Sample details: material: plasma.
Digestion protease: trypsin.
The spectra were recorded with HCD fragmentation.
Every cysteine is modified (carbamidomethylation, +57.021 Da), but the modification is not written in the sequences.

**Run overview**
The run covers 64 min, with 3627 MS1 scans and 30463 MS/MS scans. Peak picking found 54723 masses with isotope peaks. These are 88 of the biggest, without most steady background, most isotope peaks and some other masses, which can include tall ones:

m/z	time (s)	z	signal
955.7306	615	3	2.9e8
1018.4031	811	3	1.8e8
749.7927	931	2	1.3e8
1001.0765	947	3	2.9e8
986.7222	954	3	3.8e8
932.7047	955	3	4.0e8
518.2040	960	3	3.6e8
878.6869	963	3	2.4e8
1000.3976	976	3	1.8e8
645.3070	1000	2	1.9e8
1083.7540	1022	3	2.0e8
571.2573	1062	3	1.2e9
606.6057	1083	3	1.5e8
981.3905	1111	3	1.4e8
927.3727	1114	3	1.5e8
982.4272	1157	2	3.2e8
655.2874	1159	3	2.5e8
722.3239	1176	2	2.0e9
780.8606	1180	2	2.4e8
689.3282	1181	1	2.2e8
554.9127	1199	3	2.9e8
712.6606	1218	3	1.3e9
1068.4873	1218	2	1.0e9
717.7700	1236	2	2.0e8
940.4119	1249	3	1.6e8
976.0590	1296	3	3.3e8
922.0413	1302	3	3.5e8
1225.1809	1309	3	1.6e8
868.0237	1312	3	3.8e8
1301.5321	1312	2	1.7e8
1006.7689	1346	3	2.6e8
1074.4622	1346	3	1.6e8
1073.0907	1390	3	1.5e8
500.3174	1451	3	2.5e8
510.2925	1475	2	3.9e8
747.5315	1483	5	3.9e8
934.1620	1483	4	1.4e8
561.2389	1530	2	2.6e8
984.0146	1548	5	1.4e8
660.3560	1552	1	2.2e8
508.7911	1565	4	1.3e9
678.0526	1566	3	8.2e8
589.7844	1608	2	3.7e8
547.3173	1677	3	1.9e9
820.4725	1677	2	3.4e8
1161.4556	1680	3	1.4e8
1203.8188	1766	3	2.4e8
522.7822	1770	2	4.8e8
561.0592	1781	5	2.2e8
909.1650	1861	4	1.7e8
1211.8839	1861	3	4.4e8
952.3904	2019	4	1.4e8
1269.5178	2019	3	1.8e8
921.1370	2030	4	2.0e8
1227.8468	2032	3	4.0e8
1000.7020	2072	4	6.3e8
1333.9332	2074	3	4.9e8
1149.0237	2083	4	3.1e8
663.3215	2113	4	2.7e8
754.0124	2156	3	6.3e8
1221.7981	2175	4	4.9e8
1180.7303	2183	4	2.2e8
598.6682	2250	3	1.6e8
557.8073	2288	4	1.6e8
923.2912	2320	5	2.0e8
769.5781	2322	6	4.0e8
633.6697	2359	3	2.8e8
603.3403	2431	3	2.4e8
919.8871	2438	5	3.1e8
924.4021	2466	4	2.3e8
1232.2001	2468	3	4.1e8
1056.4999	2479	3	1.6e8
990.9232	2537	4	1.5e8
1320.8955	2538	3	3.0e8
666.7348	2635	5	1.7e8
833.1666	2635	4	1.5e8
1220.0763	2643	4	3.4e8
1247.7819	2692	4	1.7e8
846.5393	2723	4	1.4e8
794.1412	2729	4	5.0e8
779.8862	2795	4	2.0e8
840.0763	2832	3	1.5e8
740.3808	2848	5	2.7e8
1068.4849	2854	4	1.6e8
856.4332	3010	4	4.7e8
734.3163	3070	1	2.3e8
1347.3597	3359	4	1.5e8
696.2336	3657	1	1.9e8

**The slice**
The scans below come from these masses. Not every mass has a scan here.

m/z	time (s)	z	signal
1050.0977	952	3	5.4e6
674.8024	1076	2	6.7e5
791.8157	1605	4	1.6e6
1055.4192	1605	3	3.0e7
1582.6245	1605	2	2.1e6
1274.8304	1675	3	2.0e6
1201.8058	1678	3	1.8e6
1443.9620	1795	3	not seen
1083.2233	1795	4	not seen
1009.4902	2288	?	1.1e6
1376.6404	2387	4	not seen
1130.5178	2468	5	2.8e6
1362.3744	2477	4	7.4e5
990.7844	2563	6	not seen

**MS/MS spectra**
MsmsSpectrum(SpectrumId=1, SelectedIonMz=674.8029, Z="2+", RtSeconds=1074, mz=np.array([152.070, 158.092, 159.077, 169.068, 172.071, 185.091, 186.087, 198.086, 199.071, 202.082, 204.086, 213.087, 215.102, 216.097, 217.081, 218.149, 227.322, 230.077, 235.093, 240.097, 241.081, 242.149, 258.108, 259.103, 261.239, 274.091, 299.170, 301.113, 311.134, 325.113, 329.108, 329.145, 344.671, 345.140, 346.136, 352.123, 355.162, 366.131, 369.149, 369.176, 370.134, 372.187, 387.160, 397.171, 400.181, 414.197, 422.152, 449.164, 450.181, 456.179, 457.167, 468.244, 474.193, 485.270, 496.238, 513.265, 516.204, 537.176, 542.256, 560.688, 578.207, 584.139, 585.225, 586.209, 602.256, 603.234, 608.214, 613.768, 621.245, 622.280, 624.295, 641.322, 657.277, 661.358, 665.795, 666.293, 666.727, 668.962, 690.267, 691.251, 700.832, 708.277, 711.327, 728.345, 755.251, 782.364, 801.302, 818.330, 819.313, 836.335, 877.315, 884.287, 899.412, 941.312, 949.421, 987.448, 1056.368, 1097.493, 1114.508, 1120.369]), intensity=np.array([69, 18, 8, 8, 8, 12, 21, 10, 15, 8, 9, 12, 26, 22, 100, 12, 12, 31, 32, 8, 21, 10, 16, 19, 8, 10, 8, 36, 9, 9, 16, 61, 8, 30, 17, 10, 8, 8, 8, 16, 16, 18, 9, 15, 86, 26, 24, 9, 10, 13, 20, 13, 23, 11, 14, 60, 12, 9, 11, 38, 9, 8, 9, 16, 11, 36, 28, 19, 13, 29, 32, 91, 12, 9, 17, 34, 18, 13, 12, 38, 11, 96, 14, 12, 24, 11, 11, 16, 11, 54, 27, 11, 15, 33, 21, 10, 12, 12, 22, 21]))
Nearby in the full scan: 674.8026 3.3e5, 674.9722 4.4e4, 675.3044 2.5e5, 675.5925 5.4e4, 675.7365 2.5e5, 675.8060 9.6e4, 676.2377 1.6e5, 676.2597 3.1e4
Fragment ions: 235.093 -> y2 +ES, 450.181 -> y4 +SQ, 621.245 -> y6 +GN, 708.277 -> y7 +S, 836.335 -> y8 +Q, 949.421 -> y9 +L, 215.102 -> b2 +VD, 329.145 -> b3 +N, 400.181 -> b4 +A, 513.265 -> b5 +L, 641.322 -> b6 +Q, 899.412 -> b9 +SGN, 1114.508 -> b11 +SQ, 217.081 -> y2-H2O, 345.140 -> y3-H2O, 603.234 -> y6-H2O, 690.267 -> y7-H2O, 691.251 -> y7-NH3, 818.330 -> y8-H2O, 819.313 -> y8-NH3, 311.134 -> b3-H2O, 496.238 -> b5-NH3, 624.295 -> b6-NH3, 711.327 -> b7-NH3, 372.187 -> a4, 485.270 -> a5, 665.795 -> p-H2O²⁺, 666.293 -> p-NH3²⁺, 158.092 -> int(NA-CO), 172.071 -> int(GN), 186.087 -> int(NA), 198.086 -> int(QS-H2O), 202.082 -> int(NS), 216.097 -> int(QS), 230.077 -> int(DN), 240.097 -> int(QE-H2O), 242.149 -> int(LQ), 258.108 -> int(QE), 259.103 -> int(SGN), 299.170 -> int(NAL), 301.113 -> int(DNA), 346.136 -> int(SGNS), 387.160 -> int(QSGN), 414.197 -> int(DNAL)
Plausible peptides:
1. VDNALQSGNSQES (confidence 99%)

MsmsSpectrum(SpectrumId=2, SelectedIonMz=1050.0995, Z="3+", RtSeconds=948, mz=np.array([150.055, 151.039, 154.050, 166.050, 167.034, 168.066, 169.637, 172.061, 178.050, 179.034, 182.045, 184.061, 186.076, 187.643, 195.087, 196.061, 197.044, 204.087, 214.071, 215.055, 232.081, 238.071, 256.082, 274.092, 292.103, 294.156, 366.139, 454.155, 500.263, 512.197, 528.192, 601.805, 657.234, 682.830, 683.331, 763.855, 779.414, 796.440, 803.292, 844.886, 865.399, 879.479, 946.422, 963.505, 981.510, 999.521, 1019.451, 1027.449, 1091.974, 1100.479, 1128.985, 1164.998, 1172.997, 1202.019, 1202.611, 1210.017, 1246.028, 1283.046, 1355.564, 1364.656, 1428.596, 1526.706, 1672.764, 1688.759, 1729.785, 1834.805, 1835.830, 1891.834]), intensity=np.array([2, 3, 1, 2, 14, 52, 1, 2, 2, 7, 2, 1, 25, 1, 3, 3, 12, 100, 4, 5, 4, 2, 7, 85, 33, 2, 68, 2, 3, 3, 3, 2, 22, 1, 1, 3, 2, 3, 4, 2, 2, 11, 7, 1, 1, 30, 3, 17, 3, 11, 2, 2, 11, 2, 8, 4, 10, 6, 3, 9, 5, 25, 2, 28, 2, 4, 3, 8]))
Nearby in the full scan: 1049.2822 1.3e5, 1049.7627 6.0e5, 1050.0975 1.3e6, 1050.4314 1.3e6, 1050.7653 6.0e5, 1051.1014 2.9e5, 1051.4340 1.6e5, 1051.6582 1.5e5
Fragment ions: 195.087 -> b2 +GH, 294.156 -> b3 +V, 168.066 -> HexNAc-2H2O oxonium, 186.076 -> HexNAc-H2O oxonium, 204.087 -> HexNAc oxonium, 274.092 -> NeuAc-H2O oxonium, 292.103 -> NeuAc oxonium, 366.139 -> HexHexNAc oxonium, 500.263 -> Y1²⁺, 512.197 -> HexHexNAcFuc oxonium, 528.192 -> Hex2HexNAc oxonium, 601.805 -> Y2²⁺, 657.234 -> HexHexNAcNeuAc oxonium, 682.830 -> Y3²⁺, 763.855 -> Y4²⁺, 796.440 -> Y0, 844.886 -> Y5²⁺, 999.521 -> Y1, 1202.611 -> Y2, 1364.656 -> Y3, 1526.706 -> Y4, 1688.759 -> Y5, 683.331 -> Y3²⁺ 13C
Plausible peptides:
1. GHVN(+2350.83)ITR via the M+1 peak (confidence 90%)

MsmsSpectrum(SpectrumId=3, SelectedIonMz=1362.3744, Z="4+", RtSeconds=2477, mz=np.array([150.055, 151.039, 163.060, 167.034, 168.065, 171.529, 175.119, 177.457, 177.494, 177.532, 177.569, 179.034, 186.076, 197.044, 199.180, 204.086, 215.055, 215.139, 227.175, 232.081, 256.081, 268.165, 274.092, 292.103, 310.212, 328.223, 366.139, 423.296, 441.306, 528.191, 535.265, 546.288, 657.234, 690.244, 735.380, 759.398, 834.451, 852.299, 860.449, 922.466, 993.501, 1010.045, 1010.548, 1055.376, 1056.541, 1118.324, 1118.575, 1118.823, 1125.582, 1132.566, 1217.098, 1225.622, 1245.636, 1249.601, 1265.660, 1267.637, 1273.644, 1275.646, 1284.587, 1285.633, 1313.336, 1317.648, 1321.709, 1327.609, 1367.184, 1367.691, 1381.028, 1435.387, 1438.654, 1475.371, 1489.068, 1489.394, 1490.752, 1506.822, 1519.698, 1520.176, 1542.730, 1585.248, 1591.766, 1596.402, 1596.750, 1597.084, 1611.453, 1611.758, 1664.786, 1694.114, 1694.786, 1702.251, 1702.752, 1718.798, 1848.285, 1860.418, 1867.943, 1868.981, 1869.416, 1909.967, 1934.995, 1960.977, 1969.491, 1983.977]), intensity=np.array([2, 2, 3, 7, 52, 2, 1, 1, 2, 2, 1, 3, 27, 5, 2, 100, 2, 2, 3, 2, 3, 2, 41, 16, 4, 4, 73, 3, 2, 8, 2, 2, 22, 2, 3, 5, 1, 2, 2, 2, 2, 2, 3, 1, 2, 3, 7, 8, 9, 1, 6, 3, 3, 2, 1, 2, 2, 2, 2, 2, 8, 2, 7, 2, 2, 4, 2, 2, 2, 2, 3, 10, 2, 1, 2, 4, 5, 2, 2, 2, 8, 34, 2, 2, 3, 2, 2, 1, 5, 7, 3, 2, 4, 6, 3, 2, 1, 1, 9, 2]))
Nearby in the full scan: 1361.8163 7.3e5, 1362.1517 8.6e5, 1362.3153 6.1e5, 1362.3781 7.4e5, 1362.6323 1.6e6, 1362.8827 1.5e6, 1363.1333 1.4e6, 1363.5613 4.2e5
Fragment ions: 175.119 -> y1 +R, 535.265 -> y4 +SIC, 735.380 -> y6 +TV, 834.451 -> y7 +V, 1125.582 -> y10 +PGH, 1321.709 -> y12 +PV, 1506.822 -> y14 +GK, 1132.566 -> y20²⁺, 1225.622 -> y22²⁺ +SV, 227.175 -> b2 +II, 328.223 -> b3 +T, 441.306 -> b4 +I, 1217.098 -> y22-NH3²⁺, 310.212 -> b3-H2O, 423.296 -> b4-H2O, 199.180 -> a2, 168.065 -> HexNAc-2H2O oxonium, 186.076 -> HexNAc-H2O oxonium, 204.086 -> HexNAc oxonium, 274.092 -> NeuAc-H2O oxonium, 292.103 -> NeuAc oxonium, 366.139 -> HexHexNAc oxonium, 528.191 -> Hex2HexNAc oxonium, 657.234 -> HexHexNAcNeuAc oxonium, 1245.636 -> Y0³⁺, 1313.336 -> Y1³⁺, 1381.028 -> Y2³⁺, 1489.068 -> Y4³⁺, 1867.943 -> Y0²⁺, 1969.491 -> Y1²⁺, 215.139 -> int(IT), 1489.394 -> Y4³⁺ 13C
Plausible peptides:
1. IITILEEEMN(+1710.60)VSVCGLYTYGKPVPGHVTVSICR via the M+1 peak (confidence 90%)

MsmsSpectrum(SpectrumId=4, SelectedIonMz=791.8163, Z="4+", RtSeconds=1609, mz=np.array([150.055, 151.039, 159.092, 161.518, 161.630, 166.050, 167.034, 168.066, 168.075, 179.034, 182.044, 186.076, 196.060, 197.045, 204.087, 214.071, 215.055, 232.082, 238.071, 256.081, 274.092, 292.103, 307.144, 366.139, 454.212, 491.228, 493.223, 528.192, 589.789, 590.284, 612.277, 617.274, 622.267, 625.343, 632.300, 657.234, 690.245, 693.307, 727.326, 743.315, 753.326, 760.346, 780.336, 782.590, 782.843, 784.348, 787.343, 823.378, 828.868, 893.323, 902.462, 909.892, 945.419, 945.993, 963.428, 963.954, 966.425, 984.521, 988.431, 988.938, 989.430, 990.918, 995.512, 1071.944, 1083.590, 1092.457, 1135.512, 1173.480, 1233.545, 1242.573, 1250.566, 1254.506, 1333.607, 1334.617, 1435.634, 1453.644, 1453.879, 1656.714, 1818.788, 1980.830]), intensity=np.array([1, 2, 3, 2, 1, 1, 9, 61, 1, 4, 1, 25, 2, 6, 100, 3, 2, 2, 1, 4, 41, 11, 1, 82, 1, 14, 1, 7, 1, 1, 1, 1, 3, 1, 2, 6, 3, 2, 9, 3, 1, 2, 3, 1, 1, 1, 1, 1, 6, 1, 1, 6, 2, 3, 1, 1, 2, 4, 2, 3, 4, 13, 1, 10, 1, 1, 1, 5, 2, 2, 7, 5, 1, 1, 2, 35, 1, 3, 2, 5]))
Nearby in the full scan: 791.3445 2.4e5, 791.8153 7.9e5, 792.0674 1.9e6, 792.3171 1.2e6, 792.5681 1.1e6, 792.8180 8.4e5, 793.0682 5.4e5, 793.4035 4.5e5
Fragment ions: 307.144 -> y2 +CK, 491.228 -> y4 +PS, 622.267 -> y5 +M, 693.307 -> y6 +A, 780.336 -> y7 +S, 966.425 -> y8 +W, 760.346 -> b7, 454.212 -> b4-NH3, 612.277 -> b6-NH3, 743.315 -> b7-NH3, 168.066 -> HexNAc-2H2O oxonium, 186.076 -> HexNAc-H2O oxonium, 204.087 -> HexNAc oxonium, 274.092 -> NeuAc-H2O oxonium, 292.103 -> NeuAc oxonium, 366.139 -> HexHexNAc oxonium, 528.192 -> Hex2HexNAc oxonium, 657.234 -> HexHexNAcNeuAc oxonium, 727.326 -> Y1²⁺, 828.868 -> Y2²⁺, 909.892 -> Y3²⁺, 990.918 -> Y4²⁺, 1071.944 -> Y5²⁺, 1250.566 -> Y0, 1453.644 -> Y1, 1656.714 -> Y2, 1818.788 -> Y3, 1980.830 -> Y4, 159.092 -> immonium W
Plausible peptides:
1. LGN(+1913.68)WSAMPSCK (confidence 90%)

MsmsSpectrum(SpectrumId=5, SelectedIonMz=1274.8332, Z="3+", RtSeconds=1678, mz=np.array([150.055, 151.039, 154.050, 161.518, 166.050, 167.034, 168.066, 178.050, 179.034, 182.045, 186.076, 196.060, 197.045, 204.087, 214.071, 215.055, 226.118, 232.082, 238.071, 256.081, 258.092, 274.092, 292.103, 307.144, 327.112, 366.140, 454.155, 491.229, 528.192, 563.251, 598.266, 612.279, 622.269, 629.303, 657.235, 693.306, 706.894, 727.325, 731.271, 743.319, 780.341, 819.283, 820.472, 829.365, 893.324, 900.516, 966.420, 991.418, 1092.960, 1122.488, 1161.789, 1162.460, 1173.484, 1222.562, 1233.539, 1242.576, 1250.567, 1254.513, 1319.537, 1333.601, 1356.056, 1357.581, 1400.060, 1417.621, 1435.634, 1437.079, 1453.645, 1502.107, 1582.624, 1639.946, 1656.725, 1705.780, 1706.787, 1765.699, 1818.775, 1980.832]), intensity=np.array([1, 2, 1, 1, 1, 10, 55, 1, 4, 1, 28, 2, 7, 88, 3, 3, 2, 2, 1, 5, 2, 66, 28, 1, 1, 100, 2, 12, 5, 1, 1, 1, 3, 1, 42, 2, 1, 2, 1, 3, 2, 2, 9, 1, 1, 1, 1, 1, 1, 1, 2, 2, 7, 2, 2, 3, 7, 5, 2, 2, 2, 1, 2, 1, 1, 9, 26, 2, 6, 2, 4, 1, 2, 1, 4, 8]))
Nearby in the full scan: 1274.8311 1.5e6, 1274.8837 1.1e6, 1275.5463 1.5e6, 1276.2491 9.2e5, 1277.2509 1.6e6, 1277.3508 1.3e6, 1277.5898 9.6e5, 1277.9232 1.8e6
Fragment ions: 307.144 -> y2 +CK, 491.229 -> y4 +PS, 622.269 -> y5 +M, 693.306 -> y6 +A, 780.341 -> y7 +S, 966.420 -> y8 +W, 629.303 -> b6, 612.279 -> b6-NH3, 743.319 -> b7-NH3, 168.066 -> HexNAc-2H2O oxonium, 186.076 -> HexNAc-H2O oxonium, 204.087 -> HexNAc oxonium, 274.092 -> NeuAc-H2O oxonium, 292.103 -> NeuAc oxonium, 366.140 -> HexHexNAc oxonium, 528.192 -> Hex2HexNAc oxonium, 657.235 -> HexHexNAcNeuAc oxonium, 727.325 -> Y1²⁺, 1250.567 -> Y0, 1453.645 -> Y1, 1656.725 -> Y2, 1818.775 -> Y3, 1980.832 -> Y4
Plausible peptides:
1. LGN(+2569.90)WSAMPSCK via the M+2 peak (confidence 90%)

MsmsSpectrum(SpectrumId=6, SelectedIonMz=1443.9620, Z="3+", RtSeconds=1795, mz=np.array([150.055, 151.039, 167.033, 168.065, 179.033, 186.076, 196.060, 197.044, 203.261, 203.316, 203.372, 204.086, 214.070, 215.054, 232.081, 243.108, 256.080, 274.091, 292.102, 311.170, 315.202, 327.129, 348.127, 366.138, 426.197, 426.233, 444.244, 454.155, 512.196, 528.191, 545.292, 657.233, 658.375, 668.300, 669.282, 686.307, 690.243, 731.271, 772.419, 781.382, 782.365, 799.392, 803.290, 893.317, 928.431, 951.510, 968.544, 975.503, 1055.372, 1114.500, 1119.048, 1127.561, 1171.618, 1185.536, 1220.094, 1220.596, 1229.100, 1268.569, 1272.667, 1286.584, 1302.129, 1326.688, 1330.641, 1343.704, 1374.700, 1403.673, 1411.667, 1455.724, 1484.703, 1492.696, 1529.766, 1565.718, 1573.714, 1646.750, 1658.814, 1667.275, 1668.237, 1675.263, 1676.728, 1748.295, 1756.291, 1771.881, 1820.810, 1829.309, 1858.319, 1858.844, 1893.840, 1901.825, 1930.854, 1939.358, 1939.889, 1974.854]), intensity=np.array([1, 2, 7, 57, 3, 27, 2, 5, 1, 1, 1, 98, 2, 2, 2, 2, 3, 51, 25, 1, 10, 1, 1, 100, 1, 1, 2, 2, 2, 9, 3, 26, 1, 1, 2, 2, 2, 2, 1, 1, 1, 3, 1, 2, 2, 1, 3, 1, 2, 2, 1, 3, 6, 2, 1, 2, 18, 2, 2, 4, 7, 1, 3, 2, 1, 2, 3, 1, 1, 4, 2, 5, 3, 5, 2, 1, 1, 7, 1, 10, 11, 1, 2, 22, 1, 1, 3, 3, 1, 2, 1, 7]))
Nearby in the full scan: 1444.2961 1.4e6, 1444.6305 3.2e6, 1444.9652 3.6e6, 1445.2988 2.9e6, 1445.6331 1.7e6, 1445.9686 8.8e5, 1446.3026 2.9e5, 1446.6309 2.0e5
Fragment ions: 315.202 -> y3 +PAK, 444.244 -> y4 +E, 545.292 -> y5 +T, 658.375 -> y6 +L, 772.419 -> y7 +N, 968.544 -> y9 +PV, 1326.688 -> y13, 1455.724 -> y14 +E, 686.307 -> b7, 799.392 -> b8 +I, 928.431 -> b9 +E, 1114.500 -> b11 +GE, 1185.536 -> b12 +A, 1286.584 -> b13 +T, 426.233 -> y4-H2O, 951.510 -> y9-NH3, 327.129 -> b4-H2O, 426.197 -> b5-H2O, 668.300 -> b7-H2O, 669.282 -> b7-NH3, 781.382 -> b8-H2O, 782.365 -> b8-NH3, 1268.569 -> b13-H2O, 168.065 -> HexNAc-2H2O oxonium, 186.076 -> HexNAc-H2O oxonium, 204.086 -> HexNAc oxonium, 274.091 -> NeuAc-H2O oxonium, 292.102 -> NeuAc oxonium, 366.138 -> HexHexNAc oxonium, 528.191 -> Hex2HexNAc oxonium, 657.233 -> HexHexNAcNeuAc oxonium, 1127.561 -> Y0²⁺, 1229.100 -> Y1²⁺, 1330.641 -> Y2²⁺, 1411.667 -> Y3²⁺, 1492.696 -> Y4²⁺, 1573.714 -> Y5²⁺, 243.108 -> int(NQ), 311.170 -> int(PVN)
Plausible peptides:
1. ADGTVNQIEGEATPVNLTEPAK, glycosylated (about 2076 Da of glycan, composition uncertain) (confidence 90%)

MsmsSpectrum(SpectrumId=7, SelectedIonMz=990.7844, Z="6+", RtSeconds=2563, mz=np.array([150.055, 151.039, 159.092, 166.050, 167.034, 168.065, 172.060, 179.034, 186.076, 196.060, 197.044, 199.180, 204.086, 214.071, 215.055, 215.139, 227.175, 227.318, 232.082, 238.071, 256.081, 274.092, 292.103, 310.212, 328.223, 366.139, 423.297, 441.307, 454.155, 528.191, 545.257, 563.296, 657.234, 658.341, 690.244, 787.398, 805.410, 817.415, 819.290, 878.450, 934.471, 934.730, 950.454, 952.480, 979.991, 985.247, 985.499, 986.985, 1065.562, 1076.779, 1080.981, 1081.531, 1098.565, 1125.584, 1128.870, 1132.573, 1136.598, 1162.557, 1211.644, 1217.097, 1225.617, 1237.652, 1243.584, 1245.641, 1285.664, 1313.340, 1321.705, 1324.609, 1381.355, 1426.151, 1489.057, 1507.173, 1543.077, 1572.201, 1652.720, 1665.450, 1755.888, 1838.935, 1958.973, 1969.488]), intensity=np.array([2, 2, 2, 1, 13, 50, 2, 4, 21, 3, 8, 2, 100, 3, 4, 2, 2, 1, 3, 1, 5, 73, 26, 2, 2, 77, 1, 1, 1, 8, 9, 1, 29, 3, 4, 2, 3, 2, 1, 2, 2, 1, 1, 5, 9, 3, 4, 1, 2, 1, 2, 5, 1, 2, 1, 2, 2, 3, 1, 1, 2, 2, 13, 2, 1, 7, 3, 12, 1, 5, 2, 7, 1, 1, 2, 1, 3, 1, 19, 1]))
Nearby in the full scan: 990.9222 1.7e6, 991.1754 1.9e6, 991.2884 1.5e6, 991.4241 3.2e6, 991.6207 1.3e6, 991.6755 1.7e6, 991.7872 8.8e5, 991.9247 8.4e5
Fragment ions: 1125.584 -> y10, 563.296 -> y10²⁺, 1321.705 -> y12 +PV, 1132.573 -> y20²⁺, 1225.617 -> y22²⁺ +SV, 817.415 -> y22³⁺, 227.175 -> b2 +II, 328.223 -> b3 +T, 441.307 -> b4 +I, 1285.664 -> b11, 1217.097 -> y22-NH3²⁺, 310.212 -> b3-H2O, 423.297 -> b4-H2O, 199.180 -> a2, 168.065 -> HexNAc-2H2O oxonium, 186.076 -> HexNAc-H2O oxonium, 204.086 -> HexNAc oxonium, 274.092 -> NeuAc-H2O oxonium, 292.103 -> NeuAc oxonium, 366.139 -> HexHexNAc oxonium, 528.191 -> Hex2HexNAc oxonium, 657.234 -> HexHexNAcNeuAc oxonium, 934.471 -> Y0⁴⁺, 985.247 -> Y1⁴⁺, 1245.641 -> Y0³⁺, 1313.340 -> Y1³⁺, 1489.057 -> Y4³⁺, 1543.077 -> Y5³⁺, 1969.488 -> Y1²⁺, 215.139 -> int(IT), 934.730 -> Y0⁴⁺ 13C, 985.499 -> Y1⁴⁺ 13C
Plausible peptides:
1. IITILEEEMN(+2204.77)VSVCGLYTYGKPVPGHVTVSICR (confidence 90%)

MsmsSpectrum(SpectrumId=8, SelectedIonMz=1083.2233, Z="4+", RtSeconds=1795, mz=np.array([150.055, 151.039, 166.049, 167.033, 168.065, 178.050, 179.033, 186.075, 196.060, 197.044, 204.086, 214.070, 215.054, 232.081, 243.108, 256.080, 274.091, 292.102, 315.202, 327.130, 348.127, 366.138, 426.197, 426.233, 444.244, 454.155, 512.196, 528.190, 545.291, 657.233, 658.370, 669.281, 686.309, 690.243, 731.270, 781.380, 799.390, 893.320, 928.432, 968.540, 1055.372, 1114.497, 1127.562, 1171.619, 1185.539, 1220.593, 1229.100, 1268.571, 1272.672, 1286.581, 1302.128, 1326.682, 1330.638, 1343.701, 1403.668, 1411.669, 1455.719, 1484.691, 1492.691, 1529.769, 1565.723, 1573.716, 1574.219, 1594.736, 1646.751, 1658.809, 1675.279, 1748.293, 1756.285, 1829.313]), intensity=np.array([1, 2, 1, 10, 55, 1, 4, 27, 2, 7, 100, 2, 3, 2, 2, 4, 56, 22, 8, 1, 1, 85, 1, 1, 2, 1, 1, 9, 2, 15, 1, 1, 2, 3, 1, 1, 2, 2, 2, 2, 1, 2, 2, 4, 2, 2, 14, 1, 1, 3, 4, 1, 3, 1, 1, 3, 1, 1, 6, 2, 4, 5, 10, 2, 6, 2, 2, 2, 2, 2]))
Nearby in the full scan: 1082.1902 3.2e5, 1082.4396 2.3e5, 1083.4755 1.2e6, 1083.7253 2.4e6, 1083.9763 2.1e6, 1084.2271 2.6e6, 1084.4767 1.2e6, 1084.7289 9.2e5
Fragment ions: 315.202 -> y3 +PAK, 444.244 -> y4 +E, 545.291 -> y5 +T, 658.370 -> y6 +L, 968.540 -> y9 +PVN, 1326.682 -> y13, 1455.719 -> y14 +E, 686.309 -> b7, 799.390 -> b8 +I, 928.432 -> b9 +E, 1114.497 -> b11 +GE, 1185.539 -> b12 +A, 1286.581 -> b13 +T, 426.233 -> y4-H2O, 327.130 -> b4-H2O, 426.197 -> b5-H2O, 669.281 -> b7-NH3, 781.380 -> b8-H2O, 1268.571 -> b13-H2O, 168.065 -> HexNAc-2H2O oxonium, 186.075 -> HexNAc-H2O oxonium, 204.086 -> HexNAc oxonium, 274.091 -> NeuAc-H2O oxonium, 292.102 -> NeuAc oxonium, 366.138 -> HexHexNAc oxonium, 528.190 -> Hex2HexNAc oxonium, 657.233 -> HexHexNAcNeuAc oxonium, 1127.562 -> Y0²⁺, 1229.100 -> Y1²⁺, 1330.638 -> Y2²⁺, 1411.669 -> Y3²⁺, 1492.691 -> Y4²⁺, 1573.716 -> Y5²⁺, 243.108 -> int(NQ), 1574.219 -> Y5²⁺ 13C
Plausible peptides:
1. ADGTVNQIEGEATPVNLTEPAK carrying about 2076 Da of N-glycan of unsettled composition (confidence 90%)

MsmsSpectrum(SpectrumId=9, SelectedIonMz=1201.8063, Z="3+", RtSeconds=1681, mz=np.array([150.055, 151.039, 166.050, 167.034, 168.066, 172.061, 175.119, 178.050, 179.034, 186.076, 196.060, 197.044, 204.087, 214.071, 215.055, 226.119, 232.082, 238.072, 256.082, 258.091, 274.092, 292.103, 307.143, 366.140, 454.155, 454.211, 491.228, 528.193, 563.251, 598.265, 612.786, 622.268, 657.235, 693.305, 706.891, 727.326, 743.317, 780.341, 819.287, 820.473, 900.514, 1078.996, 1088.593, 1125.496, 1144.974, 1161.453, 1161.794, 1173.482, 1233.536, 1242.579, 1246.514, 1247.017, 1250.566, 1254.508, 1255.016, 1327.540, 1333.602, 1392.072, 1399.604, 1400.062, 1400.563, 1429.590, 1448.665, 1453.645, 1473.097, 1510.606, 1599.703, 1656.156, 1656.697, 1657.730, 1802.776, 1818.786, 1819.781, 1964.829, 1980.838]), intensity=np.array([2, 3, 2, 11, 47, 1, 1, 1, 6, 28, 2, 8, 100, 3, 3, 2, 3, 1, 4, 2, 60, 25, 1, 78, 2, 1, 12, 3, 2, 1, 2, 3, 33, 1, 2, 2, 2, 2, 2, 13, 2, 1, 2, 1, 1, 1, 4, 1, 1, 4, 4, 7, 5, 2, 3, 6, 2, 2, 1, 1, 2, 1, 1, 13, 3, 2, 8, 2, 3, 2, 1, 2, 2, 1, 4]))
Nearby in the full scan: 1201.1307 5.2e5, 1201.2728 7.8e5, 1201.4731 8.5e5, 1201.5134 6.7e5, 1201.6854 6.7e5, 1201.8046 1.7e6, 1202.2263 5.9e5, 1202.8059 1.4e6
Fragment ions: 307.143 -> y2 +CK, 491.228 -> y4 +PS, 622.268 -> y5 +M, 693.305 -> y6 +A, 780.341 -> y7 +S, 454.211 -> b4-NH3, 743.317 -> b7-NH3, 168.066 -> HexNAc-2H2O oxonium, 186.076 -> HexNAc-H2O oxonium, 204.087 -> HexNAc oxonium, 274.092 -> NeuAc-H2O oxonium, 292.103 -> NeuAc oxonium, 366.140 -> HexHexNAc oxonium, 528.193 -> Hex2HexNAc oxonium, 657.235 -> HexHexNAcNeuAc oxonium, 727.326 -> Y1²⁺, 1250.566 -> Y0, 1453.645 -> Y1, 1599.703 -> Y1+Fuc, 1802.776 -> Y2+Fuc, 1818.786 -> Y3, 1980.838 -> Y4, 1819.781 -> Y3 13C
Plausible peptides:
1. LGN(+2350.83)WSAMPSCK via the M+2 peak (confidence 90%)

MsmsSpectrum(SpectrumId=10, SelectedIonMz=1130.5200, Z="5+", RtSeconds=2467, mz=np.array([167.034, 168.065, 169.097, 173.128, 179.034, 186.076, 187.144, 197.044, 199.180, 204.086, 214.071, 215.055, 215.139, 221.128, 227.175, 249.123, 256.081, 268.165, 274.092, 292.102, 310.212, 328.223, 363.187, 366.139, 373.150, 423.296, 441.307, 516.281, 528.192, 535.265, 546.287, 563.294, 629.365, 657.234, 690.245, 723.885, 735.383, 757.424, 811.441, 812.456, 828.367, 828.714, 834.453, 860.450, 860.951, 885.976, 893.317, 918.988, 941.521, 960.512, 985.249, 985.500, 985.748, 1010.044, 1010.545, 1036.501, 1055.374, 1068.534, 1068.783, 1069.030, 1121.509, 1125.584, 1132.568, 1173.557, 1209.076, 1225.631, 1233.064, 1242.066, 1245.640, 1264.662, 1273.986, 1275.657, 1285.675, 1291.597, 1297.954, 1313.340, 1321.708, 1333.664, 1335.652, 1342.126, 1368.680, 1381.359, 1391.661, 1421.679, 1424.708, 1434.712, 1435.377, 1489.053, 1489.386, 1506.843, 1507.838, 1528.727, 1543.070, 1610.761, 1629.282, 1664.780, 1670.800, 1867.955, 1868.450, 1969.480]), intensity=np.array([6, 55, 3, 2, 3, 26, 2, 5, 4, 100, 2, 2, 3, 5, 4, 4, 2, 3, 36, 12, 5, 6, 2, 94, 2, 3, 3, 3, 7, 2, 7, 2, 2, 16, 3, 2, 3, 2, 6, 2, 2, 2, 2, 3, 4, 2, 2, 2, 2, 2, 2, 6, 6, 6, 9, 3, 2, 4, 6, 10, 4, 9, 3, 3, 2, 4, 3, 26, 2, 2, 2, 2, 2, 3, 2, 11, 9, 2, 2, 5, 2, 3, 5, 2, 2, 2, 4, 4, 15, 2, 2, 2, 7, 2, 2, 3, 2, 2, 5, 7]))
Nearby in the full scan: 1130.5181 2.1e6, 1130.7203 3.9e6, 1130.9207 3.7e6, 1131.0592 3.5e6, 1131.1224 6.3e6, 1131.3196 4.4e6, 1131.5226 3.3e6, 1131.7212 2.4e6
Fragment ions: 535.265 -> y4, 735.383 -> y6 +TV, 834.453 -> y7 +V, 1125.584 -> y10 +PGH, 563.294 -> y10²⁺, 1321.708 -> y12 +PV, 1506.843 -> y14 +GK, 885.976 -> y16²⁺ +TY, 1132.568 -> y20²⁺, 1225.631 -> y22²⁺ +SV, 227.175 -> b2 +II, 328.223 -> b3 +T, 441.307 -> b4 +I, 941.521 -> b8, 1285.675 -> b11 +MNV, 310.212 -> b3-H2O, 423.296 -> b4-H2O, 1670.800 -> b15-H2O, 199.180 -> a2, 168.065 -> HexNAc-2H2O oxonium, 186.076 -> HexNAc-H2O oxonium, 204.086 -> HexNAc oxonium, 274.092 -> NeuAc-H2O oxonium, 292.102 -> NeuAc oxonium, 366.139 -> HexHexNAc oxonium, 528.192 -> Hex2HexNAc oxonium, 657.234 -> HexHexNAcNeuAc oxonium, 985.249 -> Y1⁴⁺, 1245.640 -> Y0³⁺, 1313.340 -> Y1³⁺, 1489.053 -> Y4³⁺, 1543.070 -> Y5³⁺, 1867.955 -> Y0²⁺, 1969.480 -> Y1²⁺, 187.144 -> int(IT-CO), 215.139 -> int(IT), 985.500 -> Y1⁴⁺ 13C, 985.748 -> Y1⁴⁺ 13C2, 1489.386 -> Y4³⁺ 13C, 1507.838 -> y14 13C, 1868.450 -> Y0²⁺ 13C
Plausible peptides:
1. IITILEEEMN(+1913.68)VSVCGLYTYGKPVPGHVTVSICR (confidence 90%)

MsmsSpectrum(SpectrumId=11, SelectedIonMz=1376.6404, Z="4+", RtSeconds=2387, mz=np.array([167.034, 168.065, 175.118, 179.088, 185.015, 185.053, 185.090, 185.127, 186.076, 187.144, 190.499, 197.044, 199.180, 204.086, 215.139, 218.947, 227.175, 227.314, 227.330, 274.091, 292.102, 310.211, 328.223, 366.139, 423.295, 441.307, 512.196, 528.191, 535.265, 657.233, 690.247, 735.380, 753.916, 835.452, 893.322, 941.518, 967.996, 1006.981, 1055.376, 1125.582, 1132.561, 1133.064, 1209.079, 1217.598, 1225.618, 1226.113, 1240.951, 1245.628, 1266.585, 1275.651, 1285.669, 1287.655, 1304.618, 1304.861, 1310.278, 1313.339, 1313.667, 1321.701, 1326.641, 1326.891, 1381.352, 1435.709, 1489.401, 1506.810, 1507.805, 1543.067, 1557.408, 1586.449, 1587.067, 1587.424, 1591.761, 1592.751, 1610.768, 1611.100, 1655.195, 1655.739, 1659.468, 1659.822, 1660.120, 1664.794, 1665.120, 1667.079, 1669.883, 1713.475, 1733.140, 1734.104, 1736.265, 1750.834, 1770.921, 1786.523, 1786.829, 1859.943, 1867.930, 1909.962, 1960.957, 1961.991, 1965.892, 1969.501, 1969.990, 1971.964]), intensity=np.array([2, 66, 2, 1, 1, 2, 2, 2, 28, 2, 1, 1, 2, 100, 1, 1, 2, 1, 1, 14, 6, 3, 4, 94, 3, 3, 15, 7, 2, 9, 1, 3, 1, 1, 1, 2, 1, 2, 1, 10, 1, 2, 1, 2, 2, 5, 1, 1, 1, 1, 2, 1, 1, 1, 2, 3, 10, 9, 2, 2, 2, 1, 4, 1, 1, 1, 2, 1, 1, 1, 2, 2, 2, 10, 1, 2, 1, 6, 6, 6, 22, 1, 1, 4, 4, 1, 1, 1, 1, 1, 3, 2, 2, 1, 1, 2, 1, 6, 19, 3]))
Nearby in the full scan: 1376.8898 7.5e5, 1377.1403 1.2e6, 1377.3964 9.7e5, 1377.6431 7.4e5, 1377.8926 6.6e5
Fragment ions: 175.118 -> y1 +R, 535.265 -> y4 +SIC, 735.380 -> y6 +TV, 1125.582 -> y10, 1321.701 -> y12 +PV, 1506.810 -> y14 +GK, 753.916 -> y14²⁺, 1669.883 -> y15 +Y, 835.452 -> y15²⁺, 1770.921 -> y16 +T, 1132.561 -> y20²⁺, 1225.618 -> y22²⁺ +SV, 227.175 -> b2 +II, 328.223 -> b3 +T, 441.307 -> b4 +I, 941.518 -> b8, 1285.669 -> b11 +MNV, 310.211 -> b3-H2O, 423.295 -> b4-H2O, 199.180 -> a2, 168.065 -> HexNAc-2H2O oxonium, 186.076 -> HexNAc-H2O oxonium, 204.086 -> HexNAc oxonium, 366.139 -> HexHexNAc oxonium, 512.196 -> HexHexNAcFuc oxonium, 528.191 -> Hex2HexNAc oxonium, 1245.628 -> Y0³⁺, 1313.339 -> Y1³⁺, 1543.067 -> Y5³⁺, 1969.501 -> Y1²⁺, 187.144 -> int(IT-CO), 215.139 -> int(IT), 1133.064 -> y20²⁺ 13C, 1226.113 -> y22²⁺ 13C, 1313.667 -> Y1³⁺ 13C, 1507.805 -> y14 13C, 1969.990 -> Y1²⁺ 13C
Plausible peptides:
1. IITILEEEMNVSVCGLYTYGKPVPGHVTVSICR, glycosylated (about 1769 Da of glycan, composition uncertain) (confidence 90%)

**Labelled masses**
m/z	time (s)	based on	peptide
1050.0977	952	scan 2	GHVN(+2350.83)ITR via the M+1 peak
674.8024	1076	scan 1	VDNALQSGNSQES
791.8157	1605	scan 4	LGN(+1913.68)WSAMPSCK
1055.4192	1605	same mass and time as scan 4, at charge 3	LGN(+1913.68)WSAMPSCK
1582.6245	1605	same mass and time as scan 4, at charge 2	LGN(+1913.68)WSAMPSCK
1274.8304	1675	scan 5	LGN(+2569.90)WSAMPSCK via the M+2 peak
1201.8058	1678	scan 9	LGN(+2350.83)WSAMPSCK via the M+2 peak
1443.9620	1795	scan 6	ADGTVNQIEGEATPVNLTEPAK plus an N-glycan near 2076 Da; its composition is open
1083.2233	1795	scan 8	ADGTVNQIEGEATPVNLTEPAK carrying about 2076 Da of N-glycan of unsettled composition
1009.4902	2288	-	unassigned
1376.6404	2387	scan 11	IITILEEEMNVSVCGLYTYGKPVPGHVTVSICR carrying about 1769 Da of N-glycan of unsettled composition
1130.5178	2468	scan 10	IITILEEEMN(+1913.68)VSVCGLYTYGKPVPGHVTVSICR
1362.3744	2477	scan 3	IITILEEEMN(+1710.60)VSVCGLYTYGKPVPGHVTVSICR via the M+1 peak
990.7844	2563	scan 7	IITILEEEMN(+2204.77)VSVCGLYTYGKPVPGHVTVSICR